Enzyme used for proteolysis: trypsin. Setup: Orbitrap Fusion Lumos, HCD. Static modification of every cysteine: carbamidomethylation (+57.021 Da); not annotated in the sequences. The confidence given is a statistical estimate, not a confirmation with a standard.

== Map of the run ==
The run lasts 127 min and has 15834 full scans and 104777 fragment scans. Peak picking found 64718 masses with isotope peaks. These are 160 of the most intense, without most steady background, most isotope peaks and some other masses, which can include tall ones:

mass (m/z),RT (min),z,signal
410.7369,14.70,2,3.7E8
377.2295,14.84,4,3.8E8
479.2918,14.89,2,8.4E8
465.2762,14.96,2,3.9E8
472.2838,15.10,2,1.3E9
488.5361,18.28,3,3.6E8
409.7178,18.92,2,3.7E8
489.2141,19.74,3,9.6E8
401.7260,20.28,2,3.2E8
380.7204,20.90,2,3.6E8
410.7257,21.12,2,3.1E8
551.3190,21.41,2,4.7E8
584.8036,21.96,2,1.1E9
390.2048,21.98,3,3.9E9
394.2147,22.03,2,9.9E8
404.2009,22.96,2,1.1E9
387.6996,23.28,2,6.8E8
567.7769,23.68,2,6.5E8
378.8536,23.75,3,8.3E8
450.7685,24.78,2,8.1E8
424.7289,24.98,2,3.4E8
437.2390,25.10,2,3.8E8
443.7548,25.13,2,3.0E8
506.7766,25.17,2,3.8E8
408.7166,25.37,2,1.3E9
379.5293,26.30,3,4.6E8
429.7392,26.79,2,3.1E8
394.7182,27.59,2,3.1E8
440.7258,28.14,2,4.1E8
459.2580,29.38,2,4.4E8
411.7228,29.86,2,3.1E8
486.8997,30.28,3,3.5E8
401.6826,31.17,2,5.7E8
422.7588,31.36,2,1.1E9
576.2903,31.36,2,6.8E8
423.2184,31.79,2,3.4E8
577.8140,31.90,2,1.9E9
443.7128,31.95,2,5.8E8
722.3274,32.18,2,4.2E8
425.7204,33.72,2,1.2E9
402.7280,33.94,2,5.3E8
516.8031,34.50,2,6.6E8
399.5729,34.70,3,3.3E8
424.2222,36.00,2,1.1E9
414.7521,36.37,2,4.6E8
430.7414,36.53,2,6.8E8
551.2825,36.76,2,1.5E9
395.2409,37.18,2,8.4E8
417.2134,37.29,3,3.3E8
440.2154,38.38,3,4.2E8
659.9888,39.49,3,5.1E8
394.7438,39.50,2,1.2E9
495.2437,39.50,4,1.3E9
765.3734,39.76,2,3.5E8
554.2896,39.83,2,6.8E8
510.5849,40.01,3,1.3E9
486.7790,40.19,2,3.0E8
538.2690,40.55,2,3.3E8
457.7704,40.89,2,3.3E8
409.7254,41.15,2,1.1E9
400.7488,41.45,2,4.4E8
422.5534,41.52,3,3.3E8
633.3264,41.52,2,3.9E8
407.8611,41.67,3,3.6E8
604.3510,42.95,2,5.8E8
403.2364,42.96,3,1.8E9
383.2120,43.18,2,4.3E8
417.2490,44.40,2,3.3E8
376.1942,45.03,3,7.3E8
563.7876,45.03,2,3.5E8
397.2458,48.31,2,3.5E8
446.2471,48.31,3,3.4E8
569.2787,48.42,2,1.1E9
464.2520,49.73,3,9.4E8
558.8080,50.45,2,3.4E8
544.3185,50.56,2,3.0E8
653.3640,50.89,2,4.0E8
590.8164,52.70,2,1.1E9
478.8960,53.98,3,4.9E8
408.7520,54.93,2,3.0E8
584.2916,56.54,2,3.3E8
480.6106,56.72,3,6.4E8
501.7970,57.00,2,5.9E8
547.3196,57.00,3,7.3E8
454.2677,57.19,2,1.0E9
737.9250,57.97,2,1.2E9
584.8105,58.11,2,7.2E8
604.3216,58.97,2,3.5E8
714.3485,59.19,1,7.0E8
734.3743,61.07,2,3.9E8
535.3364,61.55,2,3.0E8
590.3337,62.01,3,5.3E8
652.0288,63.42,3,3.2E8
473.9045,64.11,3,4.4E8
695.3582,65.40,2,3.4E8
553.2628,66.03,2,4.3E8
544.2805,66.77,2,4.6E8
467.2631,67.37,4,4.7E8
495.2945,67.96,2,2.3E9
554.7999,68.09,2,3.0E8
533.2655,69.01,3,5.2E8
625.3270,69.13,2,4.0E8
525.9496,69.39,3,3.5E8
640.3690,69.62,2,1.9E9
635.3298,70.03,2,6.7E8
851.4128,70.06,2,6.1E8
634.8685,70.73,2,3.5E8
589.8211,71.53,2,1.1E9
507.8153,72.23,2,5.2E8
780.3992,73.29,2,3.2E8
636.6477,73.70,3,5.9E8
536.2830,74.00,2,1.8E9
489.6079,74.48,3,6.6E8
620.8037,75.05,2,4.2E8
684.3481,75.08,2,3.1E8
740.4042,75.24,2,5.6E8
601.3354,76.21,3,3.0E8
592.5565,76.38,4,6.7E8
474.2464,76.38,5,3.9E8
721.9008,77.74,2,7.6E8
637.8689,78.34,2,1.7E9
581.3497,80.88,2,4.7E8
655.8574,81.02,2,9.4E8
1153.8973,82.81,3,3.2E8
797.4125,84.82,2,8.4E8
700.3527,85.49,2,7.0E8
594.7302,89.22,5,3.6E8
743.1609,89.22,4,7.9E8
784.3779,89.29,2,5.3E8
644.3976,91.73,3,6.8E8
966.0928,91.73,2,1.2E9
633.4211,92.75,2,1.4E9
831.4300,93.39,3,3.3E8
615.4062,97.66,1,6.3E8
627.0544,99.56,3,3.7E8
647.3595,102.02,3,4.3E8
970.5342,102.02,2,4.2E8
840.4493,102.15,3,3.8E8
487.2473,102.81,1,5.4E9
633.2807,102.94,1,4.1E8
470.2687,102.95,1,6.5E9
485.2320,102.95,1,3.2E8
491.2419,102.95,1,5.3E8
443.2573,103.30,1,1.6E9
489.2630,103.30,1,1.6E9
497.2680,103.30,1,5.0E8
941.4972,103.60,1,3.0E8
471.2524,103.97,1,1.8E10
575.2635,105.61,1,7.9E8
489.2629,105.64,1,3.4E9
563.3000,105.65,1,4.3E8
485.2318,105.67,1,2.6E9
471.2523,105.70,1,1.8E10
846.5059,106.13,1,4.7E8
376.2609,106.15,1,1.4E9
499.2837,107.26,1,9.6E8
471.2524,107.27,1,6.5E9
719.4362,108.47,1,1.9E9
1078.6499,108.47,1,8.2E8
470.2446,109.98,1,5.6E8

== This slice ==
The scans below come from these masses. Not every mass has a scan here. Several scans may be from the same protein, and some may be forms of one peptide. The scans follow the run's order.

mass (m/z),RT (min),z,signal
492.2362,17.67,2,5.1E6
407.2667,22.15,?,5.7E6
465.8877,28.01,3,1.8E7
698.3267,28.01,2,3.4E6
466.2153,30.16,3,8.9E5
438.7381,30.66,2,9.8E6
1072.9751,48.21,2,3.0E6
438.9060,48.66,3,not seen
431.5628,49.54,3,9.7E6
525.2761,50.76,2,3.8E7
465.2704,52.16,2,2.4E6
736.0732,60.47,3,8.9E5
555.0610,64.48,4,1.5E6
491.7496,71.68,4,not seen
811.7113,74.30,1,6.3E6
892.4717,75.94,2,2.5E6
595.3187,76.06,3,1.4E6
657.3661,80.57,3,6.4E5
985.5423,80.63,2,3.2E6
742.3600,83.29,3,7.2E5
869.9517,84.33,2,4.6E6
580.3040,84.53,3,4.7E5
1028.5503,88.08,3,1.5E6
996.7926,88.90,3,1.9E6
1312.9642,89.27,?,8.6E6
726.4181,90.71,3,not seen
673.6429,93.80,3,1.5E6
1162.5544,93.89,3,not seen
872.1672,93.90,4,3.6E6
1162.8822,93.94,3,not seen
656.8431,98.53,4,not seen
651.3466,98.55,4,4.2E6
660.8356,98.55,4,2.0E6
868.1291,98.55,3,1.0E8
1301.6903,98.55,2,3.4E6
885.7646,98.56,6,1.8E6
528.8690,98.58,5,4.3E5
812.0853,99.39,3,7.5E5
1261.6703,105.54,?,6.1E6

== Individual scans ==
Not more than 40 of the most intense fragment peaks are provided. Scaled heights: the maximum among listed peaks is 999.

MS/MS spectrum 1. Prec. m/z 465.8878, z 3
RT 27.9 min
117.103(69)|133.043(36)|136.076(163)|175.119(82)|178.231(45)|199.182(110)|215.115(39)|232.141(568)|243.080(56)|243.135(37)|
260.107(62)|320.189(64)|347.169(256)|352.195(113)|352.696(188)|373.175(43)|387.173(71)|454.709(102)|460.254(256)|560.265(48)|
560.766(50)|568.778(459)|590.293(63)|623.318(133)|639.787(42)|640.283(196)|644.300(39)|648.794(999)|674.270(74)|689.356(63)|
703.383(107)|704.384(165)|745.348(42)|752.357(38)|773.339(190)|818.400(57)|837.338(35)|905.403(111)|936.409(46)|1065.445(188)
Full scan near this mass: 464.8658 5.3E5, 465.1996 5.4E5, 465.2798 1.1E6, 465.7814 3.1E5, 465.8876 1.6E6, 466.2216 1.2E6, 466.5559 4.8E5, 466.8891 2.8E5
Peptide: VCNRNEYLDGR
Est. probability: 0.99
Peaks accounted for: y1 +R at 175.12, y2 +G at 232.14, y3 +D at 347.17, y4 +L at 460.25, y5 +Y at 623.32, y6 +E at 752.36, y9(2+) +NRN at 568.78, y10(2+) +C at 648.79, b2 +VC at 260.11, b5 +NRN at 644.30, b6 +E at 773.34, b6(2+) at 387.17, b7 +Y at 936.41, y2-17 at 215.12, y9-17(2+) at 560.27, y10-18(2+) at 639.79, y10-17(2+) at 640.28, a6 at 745.35, imm. C(cam) at 133.04, imm. Y at 136.08, y9-17(2+) isotope at 560.77

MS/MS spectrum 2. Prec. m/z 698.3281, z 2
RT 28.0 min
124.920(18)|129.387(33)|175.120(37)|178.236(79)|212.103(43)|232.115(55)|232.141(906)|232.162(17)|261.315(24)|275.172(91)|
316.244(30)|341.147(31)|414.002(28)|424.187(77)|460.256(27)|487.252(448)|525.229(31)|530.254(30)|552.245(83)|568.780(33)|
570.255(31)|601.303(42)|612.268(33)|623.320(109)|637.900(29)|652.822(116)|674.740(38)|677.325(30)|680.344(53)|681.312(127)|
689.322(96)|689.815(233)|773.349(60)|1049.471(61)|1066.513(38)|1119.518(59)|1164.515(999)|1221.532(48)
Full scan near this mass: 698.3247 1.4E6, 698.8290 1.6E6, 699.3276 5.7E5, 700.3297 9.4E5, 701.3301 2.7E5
The same neutral mass as scan 1, in a different charge state and at about the same time. Shared peaks include that scan's b6, y1, y2, y4, y5 and y9(2+).
Peptide: VCNRNEYLDGR
Est. probability: 0.99
Peaks accounted for: y1 +R at 175.12, y2 +G at 232.14, y4 +LD at 460.26, y5 +Y at 623.32, y9(2+) at 568.78, b4 at 530.25, b6 +NE at 773.35, b9 +YLD at 1164.52, b10 +G at 1221.53, y9-17 at 1119.52, a2 at 232.12, prec-18(2+) at 689.32, prec-17(2+) at 689.82

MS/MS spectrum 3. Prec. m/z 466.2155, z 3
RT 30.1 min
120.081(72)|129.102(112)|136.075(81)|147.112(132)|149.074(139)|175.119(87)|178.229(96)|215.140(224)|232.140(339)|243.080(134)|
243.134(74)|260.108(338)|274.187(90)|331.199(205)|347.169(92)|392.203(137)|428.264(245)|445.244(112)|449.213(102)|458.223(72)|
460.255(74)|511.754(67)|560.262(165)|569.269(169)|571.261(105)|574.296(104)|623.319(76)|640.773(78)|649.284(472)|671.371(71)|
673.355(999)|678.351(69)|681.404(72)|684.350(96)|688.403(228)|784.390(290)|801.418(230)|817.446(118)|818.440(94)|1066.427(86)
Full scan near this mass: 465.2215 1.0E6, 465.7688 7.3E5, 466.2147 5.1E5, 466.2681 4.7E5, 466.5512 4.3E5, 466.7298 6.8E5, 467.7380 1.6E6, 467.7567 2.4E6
Compared with scan 2, this peptide measures about 0.98 Da heavier. Recurring here: that scan's y1, y2, y4 and y5. Moved by the same mass, divided by the ion's charge: scan 2's y9(2+) to 569.27.
Peptide: VCN[Deamidated]RNEYLDGR
Est. probability: 0.90
Lower-ranked matches: VCNRN[Deamidated]EYLDGR (0.10)
The fragments leave the site open.
Fragments explained for the leading candidate: y1 +R at 175.12, y2 +G at 232.14, y3 +D at 347.17, y4 +L at 460.26, y5 +Y at 623.32, y8(2+) +RNE at 511.75, y9(2+) +N[Deamidated] at 569.27, y10(2+) +C at 649.28, b2 +VC at 260.11, y9-18(2+) at 560.26, y10-17(2+) at 640.77, imm. Y at 136.08

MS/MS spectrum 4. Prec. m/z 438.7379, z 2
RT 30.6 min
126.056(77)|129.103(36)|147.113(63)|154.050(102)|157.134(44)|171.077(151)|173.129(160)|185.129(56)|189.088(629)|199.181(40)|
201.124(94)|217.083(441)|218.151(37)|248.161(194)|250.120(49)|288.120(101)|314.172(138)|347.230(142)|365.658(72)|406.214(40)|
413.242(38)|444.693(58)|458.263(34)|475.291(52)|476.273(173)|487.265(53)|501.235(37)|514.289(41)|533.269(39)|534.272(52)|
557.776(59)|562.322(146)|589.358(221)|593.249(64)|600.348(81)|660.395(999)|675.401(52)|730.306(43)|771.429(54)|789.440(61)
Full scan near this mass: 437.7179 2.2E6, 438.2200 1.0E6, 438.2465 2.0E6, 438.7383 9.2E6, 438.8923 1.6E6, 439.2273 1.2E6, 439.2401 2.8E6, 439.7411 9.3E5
Peptide: SEALEVTK
Est. probability: 0.99
Peaks accounted for: y1 +K at 147.11, y2 +T at 248.16, y3 +V at 347.23, y4 +E at 476.27, y5 +L at 589.36, y6 +A at 660.40, y7 +E at 789.44, b2 +SE at 217.08, b3 +A at 288.12, y1-18 at 129.10, y4-18 at 458.26, y7-18 at 771.43, a2 at 189.09, int(AL-28) at 157.13, int(VT-28) at 173.13, int(AL) at 185.13, int(VT) at 201.12, int(ALEV) at 413.24
Another precursor seems to contribute: EALSASVAK, 2+, precursor 438.25. Ions: y2 at 218.15, b3 at 314.17, y5 at 475.29, y6 at 562.32, y7 at 675.40

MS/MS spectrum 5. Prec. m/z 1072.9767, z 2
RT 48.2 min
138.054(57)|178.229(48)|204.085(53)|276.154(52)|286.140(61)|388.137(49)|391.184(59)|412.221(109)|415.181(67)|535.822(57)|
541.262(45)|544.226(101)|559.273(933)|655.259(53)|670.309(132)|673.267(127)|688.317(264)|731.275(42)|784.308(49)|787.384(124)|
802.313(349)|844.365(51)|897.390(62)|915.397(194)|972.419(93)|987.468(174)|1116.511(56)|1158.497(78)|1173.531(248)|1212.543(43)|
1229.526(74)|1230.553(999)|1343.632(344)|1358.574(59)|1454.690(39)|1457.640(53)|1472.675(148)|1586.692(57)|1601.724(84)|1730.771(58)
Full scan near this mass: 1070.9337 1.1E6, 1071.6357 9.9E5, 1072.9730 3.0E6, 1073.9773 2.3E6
Peptide: ADVEEEEIGGEAEVEPADKE
Est. probability: 0.99
Peaks accounted for: y2 +KE at 276.15, y3 +D at 391.18, y5 +PA at 559.27, y6 +E at 688.32, y7 +V at 787.38, y9 +AE at 987.47, y10 +E at 1116.51, y11 +G at 1173.53, y12 +G at 1230.55, y13 +I at 1343.63, y14 +E at 1472.68, y15 +E at 1601.72, y16 +E at 1730.77, b3 +ADV at 286.14, b4 +E at 415.18, b5 +E at 544.23, b6 +E at 673.27, b7 +E at 802.31, b8 +I at 915.40, b9 +G at 972.42, b11 +GE at 1158.50, b12 +A at 1229.53, b13 +E at 1358.57, b14 +V at 1457.64, b15 +E at 1586.69, y5-18 at 541.26, y6-18 at 670.31, y12-18 at 1212.54, y14-18 at 1454.69, b6-18 at 655.26, b7-18 at 784.31, b8-18 at 897.39, int(EEE) at 388.14, int(PADK) at 412.22

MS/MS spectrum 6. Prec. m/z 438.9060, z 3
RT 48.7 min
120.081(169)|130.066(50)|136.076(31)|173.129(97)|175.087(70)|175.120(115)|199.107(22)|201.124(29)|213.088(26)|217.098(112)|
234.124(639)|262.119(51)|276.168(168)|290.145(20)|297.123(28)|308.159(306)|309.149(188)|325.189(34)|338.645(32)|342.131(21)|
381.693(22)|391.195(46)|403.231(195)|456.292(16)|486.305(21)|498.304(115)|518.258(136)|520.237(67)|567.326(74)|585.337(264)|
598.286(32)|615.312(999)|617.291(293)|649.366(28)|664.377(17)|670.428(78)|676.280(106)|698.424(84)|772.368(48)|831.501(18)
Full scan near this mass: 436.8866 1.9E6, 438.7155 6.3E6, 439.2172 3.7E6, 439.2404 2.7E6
Peptide: RLLDSLPEDTR
Est. probability: 0.99
Peaks accounted for: y1 +R at 175.12, y2 +T at 276.17, y3 +D at 391.20, y4 +E at 520.24, y5 +P at 617.29, y5(2+) at 309.15, b4 at 498.30, b5 +S at 585.34, b6 +L at 698.42, b5-18 at 567.33, a6 at 670.43, int(PED) at 342.13

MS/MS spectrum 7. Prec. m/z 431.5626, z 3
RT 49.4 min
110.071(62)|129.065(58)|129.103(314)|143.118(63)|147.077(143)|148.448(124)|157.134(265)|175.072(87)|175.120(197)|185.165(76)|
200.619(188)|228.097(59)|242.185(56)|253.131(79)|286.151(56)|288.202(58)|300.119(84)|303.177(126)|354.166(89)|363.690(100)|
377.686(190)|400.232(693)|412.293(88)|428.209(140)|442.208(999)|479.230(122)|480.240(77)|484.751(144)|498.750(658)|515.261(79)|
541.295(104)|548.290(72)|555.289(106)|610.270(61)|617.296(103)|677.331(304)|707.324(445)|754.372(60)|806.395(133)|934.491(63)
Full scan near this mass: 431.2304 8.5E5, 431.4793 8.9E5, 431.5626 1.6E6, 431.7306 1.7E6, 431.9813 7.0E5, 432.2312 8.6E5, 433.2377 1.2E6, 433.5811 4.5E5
Peptide: SSAIKVPMMNSK
Est. probability: 0.99
Peaks accounted for: y4 at 479.23, y5 +M at 610.27, y6 +P at 707.32, y6(2+) at 354.17, y7 +V at 806.40, y8 +K at 934.49, b2 +SS at 175.07, y1-18 at 129.10, b3-18 at 228.10, a2 at 147.08

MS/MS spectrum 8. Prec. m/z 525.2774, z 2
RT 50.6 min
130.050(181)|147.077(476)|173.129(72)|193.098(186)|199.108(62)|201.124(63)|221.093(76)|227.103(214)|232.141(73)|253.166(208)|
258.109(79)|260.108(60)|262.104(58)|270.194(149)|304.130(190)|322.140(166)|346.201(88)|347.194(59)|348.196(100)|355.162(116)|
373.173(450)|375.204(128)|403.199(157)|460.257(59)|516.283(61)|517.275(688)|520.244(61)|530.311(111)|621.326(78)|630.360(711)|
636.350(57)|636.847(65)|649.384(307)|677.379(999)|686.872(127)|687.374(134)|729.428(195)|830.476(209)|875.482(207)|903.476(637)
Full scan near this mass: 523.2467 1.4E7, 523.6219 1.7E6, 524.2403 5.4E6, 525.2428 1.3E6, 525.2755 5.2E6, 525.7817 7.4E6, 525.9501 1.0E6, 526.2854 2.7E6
Peptide: IRPYFPEQ
Est. probability: 0.99
Peaks accounted for: y1 +Q at 147.08, y3 +PE at 373.17, y4 +F at 520.24, b2 +IR at 270.19, b4 +PY at 530.31, b5 +F at 677.38, b7 +PE at 903.48, y1-17 at 130.05, y2-18 at 258.11, y3-18 at 355.16, b2-17 at 253.17, a5 at 649.38, a7 at 875.48, int(PE-28) at 199.11, int(PE) at 227.10
Another precursor seems to contribute: GYTVLGVEGR, 2+, precursor 525.78. Ions: b2 at 221.09, y2 at 232.14, b3 at 322.14, y4 at 460.26, y5 at 517.28, y6 at 630.36, y7 at 729.43, y8 at 830.48

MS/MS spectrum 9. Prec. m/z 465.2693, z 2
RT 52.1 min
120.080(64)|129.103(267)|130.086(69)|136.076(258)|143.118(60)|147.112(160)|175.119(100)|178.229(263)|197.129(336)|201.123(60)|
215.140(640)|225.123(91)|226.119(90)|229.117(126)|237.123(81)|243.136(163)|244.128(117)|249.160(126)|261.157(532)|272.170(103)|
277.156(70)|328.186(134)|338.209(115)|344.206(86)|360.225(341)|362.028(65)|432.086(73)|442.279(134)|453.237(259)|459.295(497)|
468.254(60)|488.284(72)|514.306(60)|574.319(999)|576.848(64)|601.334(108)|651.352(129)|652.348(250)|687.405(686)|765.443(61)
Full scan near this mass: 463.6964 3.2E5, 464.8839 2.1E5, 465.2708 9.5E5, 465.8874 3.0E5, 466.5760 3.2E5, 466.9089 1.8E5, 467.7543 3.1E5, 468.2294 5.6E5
Peptide: ELLDVVNK
Est. probability: 0.99
Peaks accounted for: y1 +K at 147.11, y2 +N at 261.16, y3 +V at 360.23, y4 +V at 459.30, y5 +D at 574.32, y6 +L at 687.41, y6(2+) at 344.21, b2 +EL at 243.14, y1-18 at 129.10, y1-17 at 130.09, y2-17 at 244.13, b2-18 at 225.12, b3-18 at 338.21, b4-18 at 453.24, a2 at 215.14, int(LD-28) at 201.12, int(LD) at 229.12, int(LDV) at 328.19

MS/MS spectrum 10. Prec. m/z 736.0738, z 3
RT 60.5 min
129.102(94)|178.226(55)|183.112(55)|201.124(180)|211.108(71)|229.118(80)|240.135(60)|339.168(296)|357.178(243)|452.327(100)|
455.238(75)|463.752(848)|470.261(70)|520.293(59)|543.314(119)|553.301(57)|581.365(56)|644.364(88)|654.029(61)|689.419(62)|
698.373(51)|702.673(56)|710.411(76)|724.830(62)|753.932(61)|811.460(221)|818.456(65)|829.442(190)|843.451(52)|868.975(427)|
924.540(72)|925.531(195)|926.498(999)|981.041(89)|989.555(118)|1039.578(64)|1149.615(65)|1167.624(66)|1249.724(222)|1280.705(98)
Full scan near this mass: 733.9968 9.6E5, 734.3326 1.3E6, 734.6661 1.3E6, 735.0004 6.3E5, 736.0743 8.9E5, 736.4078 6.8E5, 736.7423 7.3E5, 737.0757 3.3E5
Peptide: EVQITEEKPLLPGQTPEVAK
Est. probability: 0.99
Peaks accounted for: y5 at 543.31, y6 +T at 644.36, y8 +GQ at 829.44, y9 +P at 926.50, y9(2+) at 463.75, y10 +L at 1039.58, y10(2+) at 520.29, y12 +PL at 1249.72, y13(2+) +K at 689.42, y14(2+) +E at 753.93, y15(2+) +E at 818.46, y16(2+) +T at 868.98, y17(2+) +I at 925.53, y18(2+) +Q at 989.56, b2 +EV at 229.12, b3 +Q at 357.18, b4 +I at 470.26, b10 at 1167.62, b11 +L at 1280.71, y1-18 at 129.10, y9-17(2+) at 455.24, y18-17(2+) at 981.04, b2-18 at 211.11, b3-18 at 339.17, b5-18 at 553.30, b10-18 at 1149.62, a2 at 201.12, int(KPLL) at 452.33

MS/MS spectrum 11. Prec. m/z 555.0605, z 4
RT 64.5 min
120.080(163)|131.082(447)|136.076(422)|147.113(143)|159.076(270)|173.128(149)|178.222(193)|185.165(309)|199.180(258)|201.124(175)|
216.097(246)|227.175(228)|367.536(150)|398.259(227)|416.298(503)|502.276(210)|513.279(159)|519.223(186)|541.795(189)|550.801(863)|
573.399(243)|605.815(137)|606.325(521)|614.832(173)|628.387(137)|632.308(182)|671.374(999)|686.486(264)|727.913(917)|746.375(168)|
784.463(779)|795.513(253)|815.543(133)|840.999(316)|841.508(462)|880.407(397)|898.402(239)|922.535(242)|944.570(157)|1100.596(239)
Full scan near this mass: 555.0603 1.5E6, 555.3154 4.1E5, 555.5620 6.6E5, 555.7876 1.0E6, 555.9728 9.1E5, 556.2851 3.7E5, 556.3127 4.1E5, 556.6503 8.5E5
Peptide: SANTYLLLIQPHHTPDLRK
Est. probability: 0.99
Peaks accounted for: y1 +K at 147.11, y3 +LR at 416.30, y8(2+) at 502.28, y9 +P at 1100.60, y9(2+) at 550.80, y9(3+) at 367.54, y10(2+) +Q at 614.83, y11(2+) +I at 671.37, y12(2+) +L at 727.91, y13(2+) +L at 784.46, y14(2+) +L at 841.00, y15(2+) +Y at 922.54, b2 +SA at 159.08, y9-18(2+) at 541.80, y10-17(2+) at 606.33, b5-18 at 519.22, b6-18 at 632.31, b7-17 at 746.38, a2 at 131.08, int(LL-28) at 199.18, int(NT) at 216.10, int(LL) at 227.18, imm. Y at 136.08, y14(2+) isotope at 841.51

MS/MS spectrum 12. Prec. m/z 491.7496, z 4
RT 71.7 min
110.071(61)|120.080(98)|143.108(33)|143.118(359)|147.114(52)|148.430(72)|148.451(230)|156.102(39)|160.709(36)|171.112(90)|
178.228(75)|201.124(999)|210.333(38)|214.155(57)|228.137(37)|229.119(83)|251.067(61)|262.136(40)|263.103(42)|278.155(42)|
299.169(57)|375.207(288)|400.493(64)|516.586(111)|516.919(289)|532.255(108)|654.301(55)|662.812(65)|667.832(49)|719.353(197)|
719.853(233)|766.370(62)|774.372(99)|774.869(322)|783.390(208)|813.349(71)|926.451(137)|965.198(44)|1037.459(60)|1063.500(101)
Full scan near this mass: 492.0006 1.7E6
Peptide: DIGLQINFHGDELHPMK
Est. probability: 0.99
Peaks accounted for: y1 +K at 147.11, y2 +M at 278.16, y3 +P at 375.21, y8 at 926.45, y9 +H at 1063.50, y9(2+) at 532.26, y11(2+) +NF at 662.81, y12(2+) +I at 719.35, y13(2+) +Q at 783.39, b2 +DI at 229.12, y11-17(2+) at 654.30, y13-18(2+) at 774.37, y13-17(2+) at 774.87, a2 at 201.12, int(IG-28) at 143.12, int(IG) at 171.11, int(IN) at 228.14, imm. H at 110.07, imm. F at 120.08, y12(2+) isotope at 719.85

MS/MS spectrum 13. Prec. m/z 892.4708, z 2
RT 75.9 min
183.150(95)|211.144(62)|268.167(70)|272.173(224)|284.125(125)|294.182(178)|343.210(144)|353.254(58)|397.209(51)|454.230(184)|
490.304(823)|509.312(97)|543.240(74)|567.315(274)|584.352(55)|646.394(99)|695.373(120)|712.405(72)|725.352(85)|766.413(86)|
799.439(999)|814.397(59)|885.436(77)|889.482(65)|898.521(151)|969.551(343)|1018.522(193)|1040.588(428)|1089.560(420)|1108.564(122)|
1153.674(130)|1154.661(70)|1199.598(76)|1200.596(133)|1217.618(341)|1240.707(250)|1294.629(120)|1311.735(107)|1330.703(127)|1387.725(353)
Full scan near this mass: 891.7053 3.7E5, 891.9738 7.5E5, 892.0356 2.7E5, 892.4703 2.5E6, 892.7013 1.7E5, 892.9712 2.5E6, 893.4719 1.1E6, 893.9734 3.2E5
Peptide: ADPLGLQAEQDGVPVFK
Est. probability: 0.99
Peaks accounted for: y2 +FK at 294.18, y4 +PV at 490.30, y6 +GV at 646.39, y8 +QD at 889.48, y9 +E at 1018.52, y10 +A at 1089.56, y11 +Q at 1217.62, y12 +L at 1330.70, y13 +G at 1387.73, y15(2+) +PL at 799.44, b3 +ADP at 284.13, b4 +L at 397.21, b5 +G at 454.23, b6 +L at 567.32, b7 +Q at 695.37, b8 +A at 766.41, b13 at 1294.63, y11-18 at 1199.60, y11-17 at 1200.60, int(PL-28) at 183.15, int(PL) at 211.14, int(PLG) at 268.17, int(PLGLQ) at 509.31
Another precursor seems to contribute: DLDQASLAAVSQQLAPR, 2+, precursor 891.97. Ions: y2 at 272.17, y3 at 343.21, b5 at 543.24, y5 at 584.35, b8 at 814.40, b9 at 885.44, y9 at 969.55, y10 at 1040.59, y11 at 1153.67, y12 at 1240.71, y13 at 1311.74

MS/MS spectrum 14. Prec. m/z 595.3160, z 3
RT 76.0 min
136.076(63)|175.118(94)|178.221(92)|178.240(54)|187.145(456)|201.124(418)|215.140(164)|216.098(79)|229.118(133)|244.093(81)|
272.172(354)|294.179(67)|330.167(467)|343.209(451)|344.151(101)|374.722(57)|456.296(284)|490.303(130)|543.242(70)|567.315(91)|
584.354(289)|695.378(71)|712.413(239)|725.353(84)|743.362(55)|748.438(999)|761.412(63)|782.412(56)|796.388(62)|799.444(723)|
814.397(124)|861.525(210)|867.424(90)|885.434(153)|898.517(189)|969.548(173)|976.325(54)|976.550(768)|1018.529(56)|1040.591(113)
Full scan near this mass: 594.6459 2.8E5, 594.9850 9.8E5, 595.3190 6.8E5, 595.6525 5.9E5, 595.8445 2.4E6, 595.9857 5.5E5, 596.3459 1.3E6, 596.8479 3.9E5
Peptide: DLDQASLAAVSQQLAPR at M+1
Est. probability: 0.90
Source protein: Talin-1 (Tln1, P26039)
Peaks accounted for: y1 +R at 175.12, y2 +P at 272.17, y3 +A at 343.21, y4 +L at 456.30, y5 +Q at 584.35, y6 +Q at 712.41, y7 +S at 799.44, y8 +V at 898.52, y9 +A at 969.55, y10 +A at 1040.59, b2 +DL at 229.12, b3 +D at 344.15, b5 +QA at 543.24, b7 +SL at 743.36, b8 +A at 814.40, b9 +A at 885.43, y6-17 at 695.38, y7-17 at 782.41, b7-18 at 725.35, b8-18 at 796.39, b9-18 at 867.42, a2 at 201.12, int(SQ) at 216.10, int(DQ) at 244.09
Another precursor seems to contribute: TLDLPIYVTR, 2+, precursor 595.85. Ions: b2 at 215.14, b3 at 330.17, y6 at 748.44, y7 at 861.53, y8 at 976.55

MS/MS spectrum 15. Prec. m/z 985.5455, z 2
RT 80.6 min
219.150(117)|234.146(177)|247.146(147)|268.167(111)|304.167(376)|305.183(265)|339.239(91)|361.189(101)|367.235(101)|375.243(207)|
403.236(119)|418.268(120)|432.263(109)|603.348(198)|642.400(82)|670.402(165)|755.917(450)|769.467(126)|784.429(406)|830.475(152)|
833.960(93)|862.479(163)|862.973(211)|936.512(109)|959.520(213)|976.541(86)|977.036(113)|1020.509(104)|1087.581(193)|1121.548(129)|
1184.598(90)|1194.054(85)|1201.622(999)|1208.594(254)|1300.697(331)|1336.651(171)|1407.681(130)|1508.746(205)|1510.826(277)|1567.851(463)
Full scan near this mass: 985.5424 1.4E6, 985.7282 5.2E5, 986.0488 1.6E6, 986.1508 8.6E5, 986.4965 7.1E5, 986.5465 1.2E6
Peptide: VFGVGPLVNQENINALASK
Est. probability: 0.99
Peaks accounted for: y2 +SK at 234.15, y3 +A at 305.18, y4 +L at 418.27, y6 +NA at 603.35, y8 +NI at 830.48, y9 +E at 959.52, y10 +Q at 1087.58, y11 +N at 1201.62, y12 +V at 1300.70, y14 +PL at 1510.83, y14(2+) at 755.92, y15 +G at 1567.85, y15(2+) at 784.43, y16(2+) +V at 833.96, y17(2+) +G at 862.48, b2 +VF at 247.15, b3 +G at 304.17, b4 +V at 403.24, b7 +GPL at 670.40, b8 +V at 769.47, y11-17 at 1184.60, a2 at 219.15, a4 at 375.24, a7 at 642.40, prec-18(2+) at 976.54, prec-17(2+) at 977.04, int(GPL) at 268.17, int(FGVG) at 361.19, int(VGPL) at 367.24

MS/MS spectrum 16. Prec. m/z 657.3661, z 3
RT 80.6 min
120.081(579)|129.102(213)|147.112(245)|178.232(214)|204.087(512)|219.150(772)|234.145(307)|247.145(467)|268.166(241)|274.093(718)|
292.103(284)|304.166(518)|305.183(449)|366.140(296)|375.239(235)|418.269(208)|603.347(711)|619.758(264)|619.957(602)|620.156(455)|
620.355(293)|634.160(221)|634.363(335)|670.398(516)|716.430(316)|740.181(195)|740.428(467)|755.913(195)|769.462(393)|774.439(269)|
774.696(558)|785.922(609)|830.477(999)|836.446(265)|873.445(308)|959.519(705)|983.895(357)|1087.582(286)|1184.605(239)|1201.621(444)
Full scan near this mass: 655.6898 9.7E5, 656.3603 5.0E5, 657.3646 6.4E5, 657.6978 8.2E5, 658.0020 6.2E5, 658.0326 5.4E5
Same neutral mass as scan 15, at another charge and at about the same time. The peaks in common include that scan's y3, y4, y6, y8, y9, y10, y11 and y14(2+).
Peptide: VFGVGPLVNQENINALASK
Est. probability: 0.99
Peaks accounted for: y1 +K at 147.11, y2 +S at 234.15, y3 +A at 305.18, y4 +L at 418.27, y6 +NA at 603.35, y7 +I at 716.43, y8 +N at 830.48, y9 +E at 959.52, y10 +Q at 1087.58, y11 +N at 1201.62, y14(2+) +PLV at 755.91, b2 +VF at 247.15, b3 +G at 304.17, b7 at 670.40, b8 +V at 769.46, y1-18 at 129.10, y11-17 at 1184.61, a2 at 219.15, int(GPL) at 268.17, imm. F at 120.08

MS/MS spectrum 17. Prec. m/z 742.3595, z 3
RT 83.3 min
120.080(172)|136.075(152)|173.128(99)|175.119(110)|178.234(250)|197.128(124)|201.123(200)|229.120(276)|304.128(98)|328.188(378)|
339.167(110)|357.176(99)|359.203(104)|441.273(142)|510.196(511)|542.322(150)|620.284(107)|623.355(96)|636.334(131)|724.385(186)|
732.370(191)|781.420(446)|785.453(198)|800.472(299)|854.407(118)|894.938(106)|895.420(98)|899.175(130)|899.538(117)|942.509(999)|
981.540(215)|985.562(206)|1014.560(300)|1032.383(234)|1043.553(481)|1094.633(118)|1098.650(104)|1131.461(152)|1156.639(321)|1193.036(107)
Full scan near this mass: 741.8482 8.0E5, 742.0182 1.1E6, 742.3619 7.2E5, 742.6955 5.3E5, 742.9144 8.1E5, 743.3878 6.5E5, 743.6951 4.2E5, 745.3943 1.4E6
Peptide: QLECPECDVLSLGTYTAIR
Est. probability: 0.90
Peaks accounted for: y1 +R at 175.12, y5 at 623.36, y6 +T at 724.39, y7 +G at 781.42, y9 +SL at 981.54, y10 +L at 1094.63, b8 at 1032.38, b9 +V at 1131.46, imm. Y at 136.08
Another precursor seems to contribute: DLVITPIPSFPER, 2+, precursor 742.41. Ions: b2 at 229.12, b3 at 328.19, b4 at 441.27, b5 at 542.32, y6 at 732.37, y8 at 942.51, y9 at 1043.55, y10 at 1156.64

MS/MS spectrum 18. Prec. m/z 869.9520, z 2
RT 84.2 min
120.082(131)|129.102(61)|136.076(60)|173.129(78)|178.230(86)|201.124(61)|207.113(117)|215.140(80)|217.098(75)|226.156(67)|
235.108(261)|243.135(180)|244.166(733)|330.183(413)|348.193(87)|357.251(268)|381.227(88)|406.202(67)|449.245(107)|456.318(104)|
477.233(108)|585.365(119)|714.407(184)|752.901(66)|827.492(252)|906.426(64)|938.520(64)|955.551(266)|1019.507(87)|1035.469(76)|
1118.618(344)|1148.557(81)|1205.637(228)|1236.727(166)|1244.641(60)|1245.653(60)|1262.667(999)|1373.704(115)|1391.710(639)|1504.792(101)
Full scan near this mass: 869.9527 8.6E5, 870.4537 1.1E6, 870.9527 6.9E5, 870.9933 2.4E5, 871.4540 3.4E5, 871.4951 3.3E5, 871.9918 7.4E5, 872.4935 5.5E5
Peptide: FSIEGSYQLEEVLPK
Est. probability: 0.99
Peaks accounted for: y2 +PK at 244.17, y3 +L at 357.25, y4 +V at 456.32, y5 +E at 585.37, y6 +E at 714.41, y7 +L at 827.49, y8 +Q at 955.55, y9 +Y at 1118.62, y10 +S at 1205.64, y11 +G at 1262.67, y12 +E at 1391.71, y13 +I at 1504.79, y13(2+) at 752.90, b2 +FS at 235.11, b3 +I at 348.19, b4 +E at 477.23, y1-18 at 129.10, y2-18 at 226.16, y8-17 at 938.52, y11-17 at 1245.65, y12-18 at 1373.70, b2-18 at 217.10, b3-18 at 330.18, a2 at 207.11, a4 at 449.25, int(SI-28) at 173.13, int(SI) at 201.12, int(IE-28) at 215.14, int(IE) at 243.14, imm. F at 120.08, imm. Y at 136.08

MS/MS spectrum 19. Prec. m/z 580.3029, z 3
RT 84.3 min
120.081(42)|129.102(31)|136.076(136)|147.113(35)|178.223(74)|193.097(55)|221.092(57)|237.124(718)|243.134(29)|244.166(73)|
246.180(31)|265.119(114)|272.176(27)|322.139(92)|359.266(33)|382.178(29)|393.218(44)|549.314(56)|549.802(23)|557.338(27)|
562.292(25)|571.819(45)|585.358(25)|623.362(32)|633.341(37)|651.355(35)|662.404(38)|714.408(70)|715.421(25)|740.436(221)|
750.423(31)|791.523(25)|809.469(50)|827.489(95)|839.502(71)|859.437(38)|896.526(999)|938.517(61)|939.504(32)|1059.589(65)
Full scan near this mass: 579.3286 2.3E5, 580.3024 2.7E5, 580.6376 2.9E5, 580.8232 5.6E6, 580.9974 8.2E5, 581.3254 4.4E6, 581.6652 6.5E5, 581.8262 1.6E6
The same neutral mass as scan 18, in a different charge state and at about the same time. Recurring here: scan 18's y2, y5, y6 and y7.
Peptide: FSIEGSYQLEEVLPK
Est. probability: 0.90
Peaks accounted for: y1 +K at 147.11, y2 +P at 244.17, y5 +EVL at 585.36, y6 +E at 714.41, y7 +L at 827.49, y1-18 at 129.10, y8-17 at 938.52, imm. F at 120.08, imm. Y at 136.08
Another precursor seems to contribute: TYGVSFFLVK, 2+, precursor 580.82. Ions: y2 at 246.18, b2 at 265.12, b3 at 322.14, y3 at 359.27, y6 at 740.44, y7 at 839.50, y8 at 896.53, y9 at 1059.59

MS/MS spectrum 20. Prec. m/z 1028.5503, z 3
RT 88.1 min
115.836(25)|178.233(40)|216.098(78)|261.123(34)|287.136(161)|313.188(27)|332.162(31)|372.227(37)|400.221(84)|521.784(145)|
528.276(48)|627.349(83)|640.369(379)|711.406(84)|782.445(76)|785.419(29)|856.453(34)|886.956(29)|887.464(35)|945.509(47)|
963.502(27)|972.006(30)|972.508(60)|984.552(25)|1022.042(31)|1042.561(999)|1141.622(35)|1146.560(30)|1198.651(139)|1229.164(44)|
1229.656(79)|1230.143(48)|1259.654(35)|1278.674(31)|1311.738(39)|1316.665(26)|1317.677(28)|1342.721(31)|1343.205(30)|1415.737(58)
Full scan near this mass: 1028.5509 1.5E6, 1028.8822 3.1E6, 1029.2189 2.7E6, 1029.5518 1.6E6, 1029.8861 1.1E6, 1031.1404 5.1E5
Peptide: SQAIQVGTSWKPVDQFLGVPYAAPPLGEK
Est. probability: 0.99
Peaks accounted for: y6 at 640.37, y7 +A at 711.41, y8 +A at 782.45, y9 +Y at 945.51, y10 +P at 1042.56, y10(2+) at 521.78, y11 +V at 1141.62, y12 +G at 1198.65, y13 +L at 1311.74, y24(2+) at 1278.67, y25(2+) +Q at 1342.72, b2 +SQ at 216.10, b3 +A at 287.14, b4 +I at 400.22, b5 +Q at 528.28, b6 +V at 627.35, b8 +GT at 785.42, b16(2+) at 886.96, b18(2+) +LG at 972.01, b18-17(2+) at 963.50, a4 at 372.23, int(PY) at 261.12, int(QAI) at 313.19, int(PYA) at 332.16, b16(2+) isotope at 887.46, b18(2+) isotope at 972.51

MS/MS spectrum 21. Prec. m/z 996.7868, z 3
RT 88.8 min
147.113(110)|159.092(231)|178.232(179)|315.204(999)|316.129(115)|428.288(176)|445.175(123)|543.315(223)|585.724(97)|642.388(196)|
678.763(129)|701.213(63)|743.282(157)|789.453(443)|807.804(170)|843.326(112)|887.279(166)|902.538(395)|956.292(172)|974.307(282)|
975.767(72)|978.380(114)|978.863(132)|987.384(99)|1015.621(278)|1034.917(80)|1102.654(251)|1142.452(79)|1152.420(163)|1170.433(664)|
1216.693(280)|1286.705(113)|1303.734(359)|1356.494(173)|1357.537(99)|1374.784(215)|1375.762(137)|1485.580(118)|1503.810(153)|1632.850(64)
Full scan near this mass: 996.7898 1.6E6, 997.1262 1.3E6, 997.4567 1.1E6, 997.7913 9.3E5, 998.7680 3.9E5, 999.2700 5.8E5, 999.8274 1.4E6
Peptide: ENCHCGESPVWEEASNSLLFVDIPAK
Est. probability: 0.90
Peaks accounted for: y1 +K at 147.11, y3 +PA at 315.20, y4 +I at 428.29, y5 +D at 543.32, y6 +V at 642.39, y7 +F at 789.45, y8 +L at 902.54, y9 +L at 1015.62, y10 +S at 1102.65, y11 +N at 1216.69, y12 +S at 1303.73, y13 +A at 1374.78, y14 +E at 1503.81, y15 +E at 1632.85, b5 at 701.21, b7 +GE at 887.28, b8 +S at 974.31, b10 +PV at 1170.43, b10(2+) at 585.72, b11(2+) +W at 678.76, b12(2+) +E at 743.28, b13(2+) +E at 807.80, b14(2+) +A at 843.33, b17(2+) +SNS at 987.38, y12-17 at 1286.71, b8-18 at 956.29, b10-18 at 1152.42, b17-18(2+) at 978.38, b17-17(2+) at 978.86, b18-18(2+) at 1034.92, int(WE) at 316.13, int(WEE) at 445.18, imm. W at 159.09

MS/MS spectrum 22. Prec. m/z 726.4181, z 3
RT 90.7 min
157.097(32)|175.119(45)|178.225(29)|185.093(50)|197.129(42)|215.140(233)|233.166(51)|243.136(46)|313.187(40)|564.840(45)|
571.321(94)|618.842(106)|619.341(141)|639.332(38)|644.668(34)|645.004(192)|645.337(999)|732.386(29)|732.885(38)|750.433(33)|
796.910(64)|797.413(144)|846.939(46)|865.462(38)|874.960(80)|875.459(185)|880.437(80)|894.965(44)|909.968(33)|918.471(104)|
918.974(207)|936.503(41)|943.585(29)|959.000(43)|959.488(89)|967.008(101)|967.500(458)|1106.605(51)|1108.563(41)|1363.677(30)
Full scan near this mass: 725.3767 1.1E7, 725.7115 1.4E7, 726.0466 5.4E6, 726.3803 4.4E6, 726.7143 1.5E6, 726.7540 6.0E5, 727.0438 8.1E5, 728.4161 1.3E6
Peptide: LHRPIGIGVQGLADAFILMR
Est. probability: 0.90
Peaks accounted for: y1 +R at 175.12, y6 at 750.43, y7 +D at 865.46, y8 +A at 936.50, y10 +GL at 1106.61, b9 at 943.59, b11(2+) +QG at 564.84

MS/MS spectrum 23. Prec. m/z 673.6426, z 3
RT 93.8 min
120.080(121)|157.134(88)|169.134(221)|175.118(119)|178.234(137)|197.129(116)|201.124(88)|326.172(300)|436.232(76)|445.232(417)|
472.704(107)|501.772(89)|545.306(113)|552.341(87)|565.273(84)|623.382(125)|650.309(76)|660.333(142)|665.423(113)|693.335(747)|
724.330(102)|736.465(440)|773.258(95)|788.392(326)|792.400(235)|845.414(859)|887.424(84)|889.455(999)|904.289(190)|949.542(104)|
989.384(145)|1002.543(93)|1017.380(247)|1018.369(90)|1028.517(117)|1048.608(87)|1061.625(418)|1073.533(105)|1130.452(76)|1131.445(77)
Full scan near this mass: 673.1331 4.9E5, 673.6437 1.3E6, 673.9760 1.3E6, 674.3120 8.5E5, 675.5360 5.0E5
Peptide: LAMQEFMILPVGAENFR, carrying an iron(III) ion in place of three protons (+52.911 Da) at an undetermined site
Est. probability: 0.90
Peaks accounted for: y1 +R at 175.12, y3 +NF at 436.23, y4 +E at 565.27, y6 +GA at 693.34, y7 +V at 792.40, y8 +P at 889.46, y8(2+) at 445.23, y9 +L at 1002.54, y9(2+) at 501.77, b6 at 773.26, b7 +M at 904.29, b8 +I at 1017.38, b9 +L at 1130.45, a2 at 157.13, a8 at 989.38, int(PV-28) at 169.13, int(PV) at 197.13, imm. F at 120.08, b9 isotope at 1131.45

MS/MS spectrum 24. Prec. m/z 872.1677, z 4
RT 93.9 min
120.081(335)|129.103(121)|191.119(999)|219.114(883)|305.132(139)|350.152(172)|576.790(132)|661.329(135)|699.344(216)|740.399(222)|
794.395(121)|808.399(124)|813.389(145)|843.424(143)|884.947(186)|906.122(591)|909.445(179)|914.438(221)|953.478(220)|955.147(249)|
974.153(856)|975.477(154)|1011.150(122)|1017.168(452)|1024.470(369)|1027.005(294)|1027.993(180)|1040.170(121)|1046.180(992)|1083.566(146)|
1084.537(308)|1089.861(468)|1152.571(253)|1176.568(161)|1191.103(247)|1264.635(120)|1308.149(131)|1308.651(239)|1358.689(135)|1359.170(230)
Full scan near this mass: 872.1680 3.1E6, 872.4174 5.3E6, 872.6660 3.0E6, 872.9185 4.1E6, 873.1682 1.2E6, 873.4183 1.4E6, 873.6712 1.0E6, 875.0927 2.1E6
Peptide: AFMSEGFTSFSQIFHSSDLTIKDTFAEASQR
Est. probability: 0.99
Peaks accounted for: y6 at 661.33, y7 +F at 808.40, y8 +T at 909.45, y9 +D at 1024.47, y10 +K at 1152.57, y10(2+) at 576.79, y13(2+) +LTI at 740.40, y16(2+) +SSD at 884.95, y17(2+) +H at 953.48, y18(2+) +F at 1027.01, y19(2+) +I at 1083.57, y21(2+) +SQ at 1191.10, y21(3+) at 794.40, y22(2+) +F at 1264.64, y22(3+) at 843.42, y23(2+) +S at 1308.15, y24(2+) +T at 1358.69, y24(3+) at 906.12, y25(3+) +F at 955.15, y26(3+) +G at 974.15, y27(3+) +E at 1017.17, y28(3+) +S at 1046.18, y29(3+) +M at 1089.86, b2 +AF at 219.11, b3 +M at 350.15, a2 at 191.12, imm. F at 120.08, y23(2+) isotope at 1308.65

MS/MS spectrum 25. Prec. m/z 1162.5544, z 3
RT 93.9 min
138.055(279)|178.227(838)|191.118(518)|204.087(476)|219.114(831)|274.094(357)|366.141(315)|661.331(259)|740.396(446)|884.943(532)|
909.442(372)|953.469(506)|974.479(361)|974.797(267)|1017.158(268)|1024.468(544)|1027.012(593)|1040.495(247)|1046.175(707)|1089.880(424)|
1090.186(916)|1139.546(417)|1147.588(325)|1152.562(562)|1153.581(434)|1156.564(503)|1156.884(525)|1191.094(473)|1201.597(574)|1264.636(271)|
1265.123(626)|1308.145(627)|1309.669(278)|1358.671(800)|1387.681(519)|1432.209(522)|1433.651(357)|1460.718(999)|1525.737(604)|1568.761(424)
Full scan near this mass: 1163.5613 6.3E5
Same neutral mass as scan 24, in a different charge state and at about the same time. Shared peaks include that scan's y16(2+), y17(2+), y18(2+), y21(2+), y22(2+), y23(2+), y24(2+) and y28(3+).
Peptide: AFMSEGFTSFSQIFHSSDLTIKDTFAEASQR
Est. probability: 0.99
Peaks accounted for: y6 at 661.33, y8 +TF at 909.44, y9 +D at 1024.47, y10 +K at 1152.56, y13(2+) +LTI at 740.40, y16(2+) +SSD at 884.94, y17(2+) +H at 953.47, y18(2+) +F at 1027.01, y20(2+) +QI at 1147.59, y21(2+) +S at 1191.09, y22(2+) +F at 1264.64, y23(2+) +S at 1308.15, y24(2+) +T at 1358.67, y25(2+) +F at 1432.21, y26(2+) +G at 1460.72, y28(2+) +SE at 1568.76, y28(3+) at 1046.18, b2 +AF at 219.11, b13 at 1433.65, a2 at 191.12, prec-18(3+) at 1156.56, prec-17(3+) at 1156.88

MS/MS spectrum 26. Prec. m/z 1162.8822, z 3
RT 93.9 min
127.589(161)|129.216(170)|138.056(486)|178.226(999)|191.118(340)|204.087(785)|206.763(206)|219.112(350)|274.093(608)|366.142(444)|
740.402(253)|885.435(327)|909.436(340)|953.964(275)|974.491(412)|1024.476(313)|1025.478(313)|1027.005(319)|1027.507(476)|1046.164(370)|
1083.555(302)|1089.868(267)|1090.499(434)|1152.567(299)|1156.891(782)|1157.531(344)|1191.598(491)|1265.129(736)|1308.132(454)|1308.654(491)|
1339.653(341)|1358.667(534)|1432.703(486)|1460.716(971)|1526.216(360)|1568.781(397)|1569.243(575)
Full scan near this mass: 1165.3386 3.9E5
Peptide: AFMSEGFTSFSQ[Deamidated]IFHSSDLTIKDTFAEASQR
Est. probability: 0.45
Peaks accounted for: y8 at 909.44, y9 +D at 1024.48, y10 +K at 1152.57, y13(2+) +LTI at 740.40, y18(2+) at 1027.01, y19(2+) +I at 1083.56, y21(2+) +SQ[Deamidated] at 1191.60, y22(2+) +F at 1265.13, y23(2+) +S at 1308.65, y25(2+) +FT at 1432.70, y28(2+) +SEG at 1569.24, b2 +AF at 219.11, a2 at 191.12, prec-18(3+) at 1156.89, y9 isotope at 1025.48, y18(2+) isotope at 1027.51

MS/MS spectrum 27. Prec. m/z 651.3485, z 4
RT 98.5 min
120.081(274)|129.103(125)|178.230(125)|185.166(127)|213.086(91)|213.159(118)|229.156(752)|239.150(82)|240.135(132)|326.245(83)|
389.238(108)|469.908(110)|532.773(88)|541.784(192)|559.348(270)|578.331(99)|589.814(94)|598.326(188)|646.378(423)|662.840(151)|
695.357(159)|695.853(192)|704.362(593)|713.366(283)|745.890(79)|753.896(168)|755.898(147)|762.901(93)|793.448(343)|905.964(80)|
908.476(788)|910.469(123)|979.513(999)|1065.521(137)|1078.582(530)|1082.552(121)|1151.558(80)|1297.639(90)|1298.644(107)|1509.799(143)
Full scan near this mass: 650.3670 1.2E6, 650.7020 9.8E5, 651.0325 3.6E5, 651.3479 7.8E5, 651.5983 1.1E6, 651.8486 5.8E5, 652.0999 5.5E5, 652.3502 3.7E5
Peptide: QKPQITEEQLETVVADFSGLLEK
Est. probability: 0.99
Peaks accounted for: y3 +LEK at 389.24, y5 +GL at 559.35, y6 +S at 646.38, y7 +F at 793.45, y8 +D at 908.48, y9 +A at 979.51, y10 +V at 1078.58, b9 at 1082.55, b9(2+) at 541.78, b10(2+) +L at 598.33, b11(2+) +E at 662.84, b12(2+) +T at 713.37, b13(2+) +V at 762.90, y1-18 at 129.10, b2-18 at 239.15, b2-17 at 240.14, b5-17 at 578.33, b9-17 at 1065.52, b9-18(2+) at 532.77, b13-18(2+) at 753.90, imm. F at 120.08

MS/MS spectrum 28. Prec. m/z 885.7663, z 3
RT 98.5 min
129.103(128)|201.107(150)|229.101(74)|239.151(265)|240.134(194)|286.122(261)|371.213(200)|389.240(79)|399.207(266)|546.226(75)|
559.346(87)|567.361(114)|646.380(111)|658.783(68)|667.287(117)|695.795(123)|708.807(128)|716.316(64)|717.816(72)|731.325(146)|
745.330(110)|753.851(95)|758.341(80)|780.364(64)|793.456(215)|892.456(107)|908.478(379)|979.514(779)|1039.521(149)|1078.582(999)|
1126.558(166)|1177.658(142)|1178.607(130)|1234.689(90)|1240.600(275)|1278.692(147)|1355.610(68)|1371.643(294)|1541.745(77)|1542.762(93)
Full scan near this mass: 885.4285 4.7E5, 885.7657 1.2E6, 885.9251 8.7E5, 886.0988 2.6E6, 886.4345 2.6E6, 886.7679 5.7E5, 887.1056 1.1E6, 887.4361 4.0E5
Peptide: QKPQITEEQLETVVADFSGLLEK with an iron(III) ion in place of three protons (+52.911 Da) (unlocalised)
Est. probability: 0.40
Peaks accounted for: y3 +LEK at 389.24, y5 +GL at 559.35, y6 +S at 646.38, y7 +F at 793.46, y8 +D at 908.48, y9 +A at 979.51, y10 +V at 1078.58, y11 +V at 1177.66, y12 +T at 1278.69, y1-18 at 129.10, b2-18 at 239.15, b2-17 at 240.13, b13-18(2+) at 780.36

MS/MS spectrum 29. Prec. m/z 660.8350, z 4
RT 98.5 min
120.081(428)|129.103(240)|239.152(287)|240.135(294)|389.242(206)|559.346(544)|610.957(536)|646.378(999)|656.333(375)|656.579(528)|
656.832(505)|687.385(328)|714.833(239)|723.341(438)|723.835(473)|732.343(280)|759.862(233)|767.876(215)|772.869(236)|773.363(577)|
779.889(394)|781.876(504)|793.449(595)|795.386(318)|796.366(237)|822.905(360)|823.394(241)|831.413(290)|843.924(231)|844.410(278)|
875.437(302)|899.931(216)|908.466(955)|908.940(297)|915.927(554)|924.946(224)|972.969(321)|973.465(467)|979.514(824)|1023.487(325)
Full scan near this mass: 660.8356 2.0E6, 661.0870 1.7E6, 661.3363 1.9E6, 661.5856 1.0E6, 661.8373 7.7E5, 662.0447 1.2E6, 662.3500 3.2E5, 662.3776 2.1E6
Relative to scan 27, this peptide measures about 37.95 Da heavier. Recurring here: that scan's y3, y5, y6, y7, y8 and y9. Shifted by that mass, divided by the ion's charge: that scan's b12(2+) to 732.34, b13(2+) to 781.88.
Peptide: QKPQITEEQLETVVADFSGLLEK plus a calcium ion in place of two protons (+37.947 Da), site not determined
Est. probability: 0.90
Peaks accounted for: y3 +LEK at 389.24, y5 +GL at 559.35, y6 +S at 646.38, y7 +F at 793.45, y8 +D at 908.47, y9 +A at 979.51, y13(2+) at 723.34, y14(2+) +L at 779.89, y15(2+) +Q at 843.92, y17(2+) +EE at 972.97, y18(2+) +T at 1023.49, b12(2+) at 732.34, b13(2+) +V at 781.88, b14(2+) +V at 831.41, y1-18 at 129.10, y13-17(2+) at 714.83, y16-17(2+) at 899.93, b2-18 at 239.15, b2-17 at 240.14, b12-17(2+) at 723.84, b13-18(2+) at 772.87, b13-17(2+) at 773.36, b14-17(2+) at 822.91, b16-17(2+) at 915.93, prec-18(4+) at 656.33, prec-17(4+) at 656.58, imm. F at 120.08, prec-17(4+) isotope at 656.83, y17(2+) isotope at 973.47

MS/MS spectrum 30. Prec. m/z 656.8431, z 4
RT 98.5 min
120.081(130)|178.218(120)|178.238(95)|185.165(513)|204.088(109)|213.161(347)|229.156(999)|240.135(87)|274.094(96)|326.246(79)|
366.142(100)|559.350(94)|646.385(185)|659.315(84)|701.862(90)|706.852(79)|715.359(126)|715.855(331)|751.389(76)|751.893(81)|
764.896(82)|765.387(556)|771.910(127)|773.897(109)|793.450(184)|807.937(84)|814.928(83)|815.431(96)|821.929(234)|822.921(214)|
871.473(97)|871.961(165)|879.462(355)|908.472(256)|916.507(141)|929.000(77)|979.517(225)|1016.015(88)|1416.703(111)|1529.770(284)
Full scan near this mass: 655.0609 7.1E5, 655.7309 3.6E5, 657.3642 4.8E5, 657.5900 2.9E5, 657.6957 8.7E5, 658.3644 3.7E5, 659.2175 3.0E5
Peptide: QKPQITEEQLETVVADFSGLLEK with a sodium ion in place of a proton (+21.982 Da) (unlocalised)
Est. probability: 0.40
Peaks accounted for: y5 at 559.35, y6 +S at 646.39, y7 +F at 793.45, y8 +D at 908.47, y9 +A at 979.52, y13(2+) at 715.36, y14(2+) +L at 771.91, b13(2+) at 773.90, y13-17(2+) at 706.85, b2-17 at 240.14, b12-17(2+) at 715.86, b13-17 at 1529.77, b13-18(2+) at 764.90, b13-17(2+) at 765.39, imm. F at 120.08

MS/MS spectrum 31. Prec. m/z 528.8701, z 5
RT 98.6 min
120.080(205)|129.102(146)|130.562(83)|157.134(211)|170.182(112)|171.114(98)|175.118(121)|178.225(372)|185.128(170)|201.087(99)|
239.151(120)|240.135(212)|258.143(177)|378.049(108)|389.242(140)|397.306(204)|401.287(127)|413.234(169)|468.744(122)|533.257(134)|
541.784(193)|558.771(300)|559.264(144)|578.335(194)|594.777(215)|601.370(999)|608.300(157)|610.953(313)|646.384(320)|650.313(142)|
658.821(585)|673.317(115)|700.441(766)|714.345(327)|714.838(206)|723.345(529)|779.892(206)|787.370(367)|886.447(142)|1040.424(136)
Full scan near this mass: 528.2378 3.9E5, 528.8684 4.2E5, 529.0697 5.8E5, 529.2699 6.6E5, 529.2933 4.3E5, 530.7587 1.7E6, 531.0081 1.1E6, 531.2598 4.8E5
Peptide: QKPQITEEQLETVVADFSGLLEK, carrying a calcium ion in place of two protons (+37.947 Da) at an undetermined site
Est. probability: 0.40
Peaks accounted for: y3 +LEK at 389.24, y6 +SGL at 646.38, y10(2+) at 558.77, y11(2+) +V at 608.30, y12(2+) +T at 658.82, y13(2+) +E at 723.35, y14(2+) +L at 779.89, b7(2+) at 413.23, b9(2+) +EQ at 541.78, y1-18 at 129.10, y2-18 at 258.14, y12-17(2+) at 650.31, y13-18(2+) at 714.35, y13-17(2+) at 714.84, b2-18 at 239.15, b2-17 at 240.14, b2-18(2+) at 120.08, b5-17 at 578.34, b8-18(2+) at 468.74, b9-17(2+) at 533.26, int(VA) at 171.11

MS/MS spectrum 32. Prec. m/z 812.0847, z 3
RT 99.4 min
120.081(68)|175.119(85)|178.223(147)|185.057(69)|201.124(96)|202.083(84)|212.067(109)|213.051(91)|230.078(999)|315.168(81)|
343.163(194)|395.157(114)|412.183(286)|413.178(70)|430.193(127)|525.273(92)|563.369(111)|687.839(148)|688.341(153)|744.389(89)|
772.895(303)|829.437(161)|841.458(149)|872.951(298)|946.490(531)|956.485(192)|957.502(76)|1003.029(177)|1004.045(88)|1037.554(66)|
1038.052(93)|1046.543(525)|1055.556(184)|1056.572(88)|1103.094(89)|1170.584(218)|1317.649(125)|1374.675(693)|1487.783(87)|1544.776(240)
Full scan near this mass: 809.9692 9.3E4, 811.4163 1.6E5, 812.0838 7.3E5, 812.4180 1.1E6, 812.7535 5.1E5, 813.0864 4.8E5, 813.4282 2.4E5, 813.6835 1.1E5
Peptide: DNISLFSLGIGFDVDYDFLKR
Est. probability: 0.99
Peaks accounted for: y1 +R at 175.12, y4 +FLK at 563.37, y6 +YD at 841.46, y7 +D at 956.49, y8 +V at 1055.56, y9 +D at 1170.58, y10 +F at 1317.65, y11 +G at 1374.68, y11(2+) at 687.84, y12(2+) +I at 744.39, y13 +G at 1544.78, y13(2+) at 772.90, y14(2+) +L at 829.44, y15(2+) +S at 872.95, y16(2+) +F at 946.49, y17(2+) +L at 1003.03, y18(2+) +S at 1046.54, y19(2+) +I at 1103.09, b2 +DN at 230.08, b3 +I at 343.16, b4 +S at 430.19, y8-18 at 1037.55, b2-18 at 212.07, b2-17 at 213.05, b4-18 at 412.18, b5-18 at 525.27, a2 at 202.08, a3 at 315.17, int(IS) at 201.12, imm. F at 120.08, y11(2+) isotope at 688.34

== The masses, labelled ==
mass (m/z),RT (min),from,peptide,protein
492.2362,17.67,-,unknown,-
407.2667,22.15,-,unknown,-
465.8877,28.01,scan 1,VCNRNEYLDGR,-
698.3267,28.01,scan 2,VCNRNEYLDGR,-
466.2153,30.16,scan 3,VCN[Deamidated]RNEYLDGR (site uncertain),-
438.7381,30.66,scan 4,SEALEVTK,-
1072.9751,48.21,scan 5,ADVEEEEIGGEAEVEPADKE,-
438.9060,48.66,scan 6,RLLDSLPEDTR,-
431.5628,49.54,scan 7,SSAIKVPMMNSK,-
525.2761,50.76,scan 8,IRPYFPEQ,-
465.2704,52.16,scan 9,ELLDVVNK,-
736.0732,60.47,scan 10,EVQITEEKPLLPGQTPEVAK,-
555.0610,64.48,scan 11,SANTYLLLIQPHHTPDLRK,-
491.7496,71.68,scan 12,DIGLQINFHGDELHPMK,-
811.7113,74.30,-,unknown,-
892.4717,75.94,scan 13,ADPLGLQAEQDGVPVFK,-
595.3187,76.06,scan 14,DLDQASLAAVSQQLAPR at M+1,Tln1
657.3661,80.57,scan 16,VFGVGPLVNQENINALASK,-
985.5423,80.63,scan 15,VFGVGPLVNQENINALASK,-
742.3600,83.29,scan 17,QLECPECDVLSLGTYTAIR,-
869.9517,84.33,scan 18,FSIEGSYQLEEVLPK,-
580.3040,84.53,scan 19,FSIEGSYQLEEVLPK,-
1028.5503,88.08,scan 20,SQAIQVGTSWKPVDQFLGVPYAAPPLGEK,-
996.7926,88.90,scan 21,ENCHCGESPVWEEASNSLLFVDIPAK,-
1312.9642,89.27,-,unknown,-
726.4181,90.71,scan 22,LHRPIGIGVQGLADAFILMR,-
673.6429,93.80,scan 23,LAMQEFMILPVGAENFR with an iron(III) ion in place of three protons (+52.911 Da) (unlocalised),-
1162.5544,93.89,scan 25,AFMSEGFTSFSQIFHSSDLTIKDTFAEASQR,-
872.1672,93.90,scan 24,AFMSEGFTSFSQIFHSSDLTIKDTFAEASQR,-
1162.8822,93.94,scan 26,AFMSEGFTSFSQ[Deamidated]IFHSSDLTIKDTFAEASQR (only a guess),-
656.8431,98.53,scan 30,QKPQITEEQLETVVADFSGLLEK with a sodium ion in place of a proton (+21.982 Da); the site is not settled (only a guess),-
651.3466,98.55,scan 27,QKPQITEEQLETVVADFSGLLEK,-
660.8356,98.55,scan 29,"QKPQITEEQLETVVADFSGLLEK, carrying a calcium ion in place of two protons (+37.947 Da) at an undetermined site",-
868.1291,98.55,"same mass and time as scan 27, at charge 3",QKPQITEEQLETVVADFSGLLEK,-
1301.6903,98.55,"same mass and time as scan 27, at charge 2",QKPQITEEQLETVVADFSGLLEK,-
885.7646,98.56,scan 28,QKPQITEEQLETVVADFSGLLEK + an iron(III) ion in place of three protons (+52.911 Da) (site open) (only a guess),-
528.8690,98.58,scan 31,QKPQITEEQLETVVADFSGLLEK with a calcium ion in place of two protons (+37.947 Da); the site is not settled (only a guess),-
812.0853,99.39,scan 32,DNISLFSLGIGFDVDYDFLKR,-
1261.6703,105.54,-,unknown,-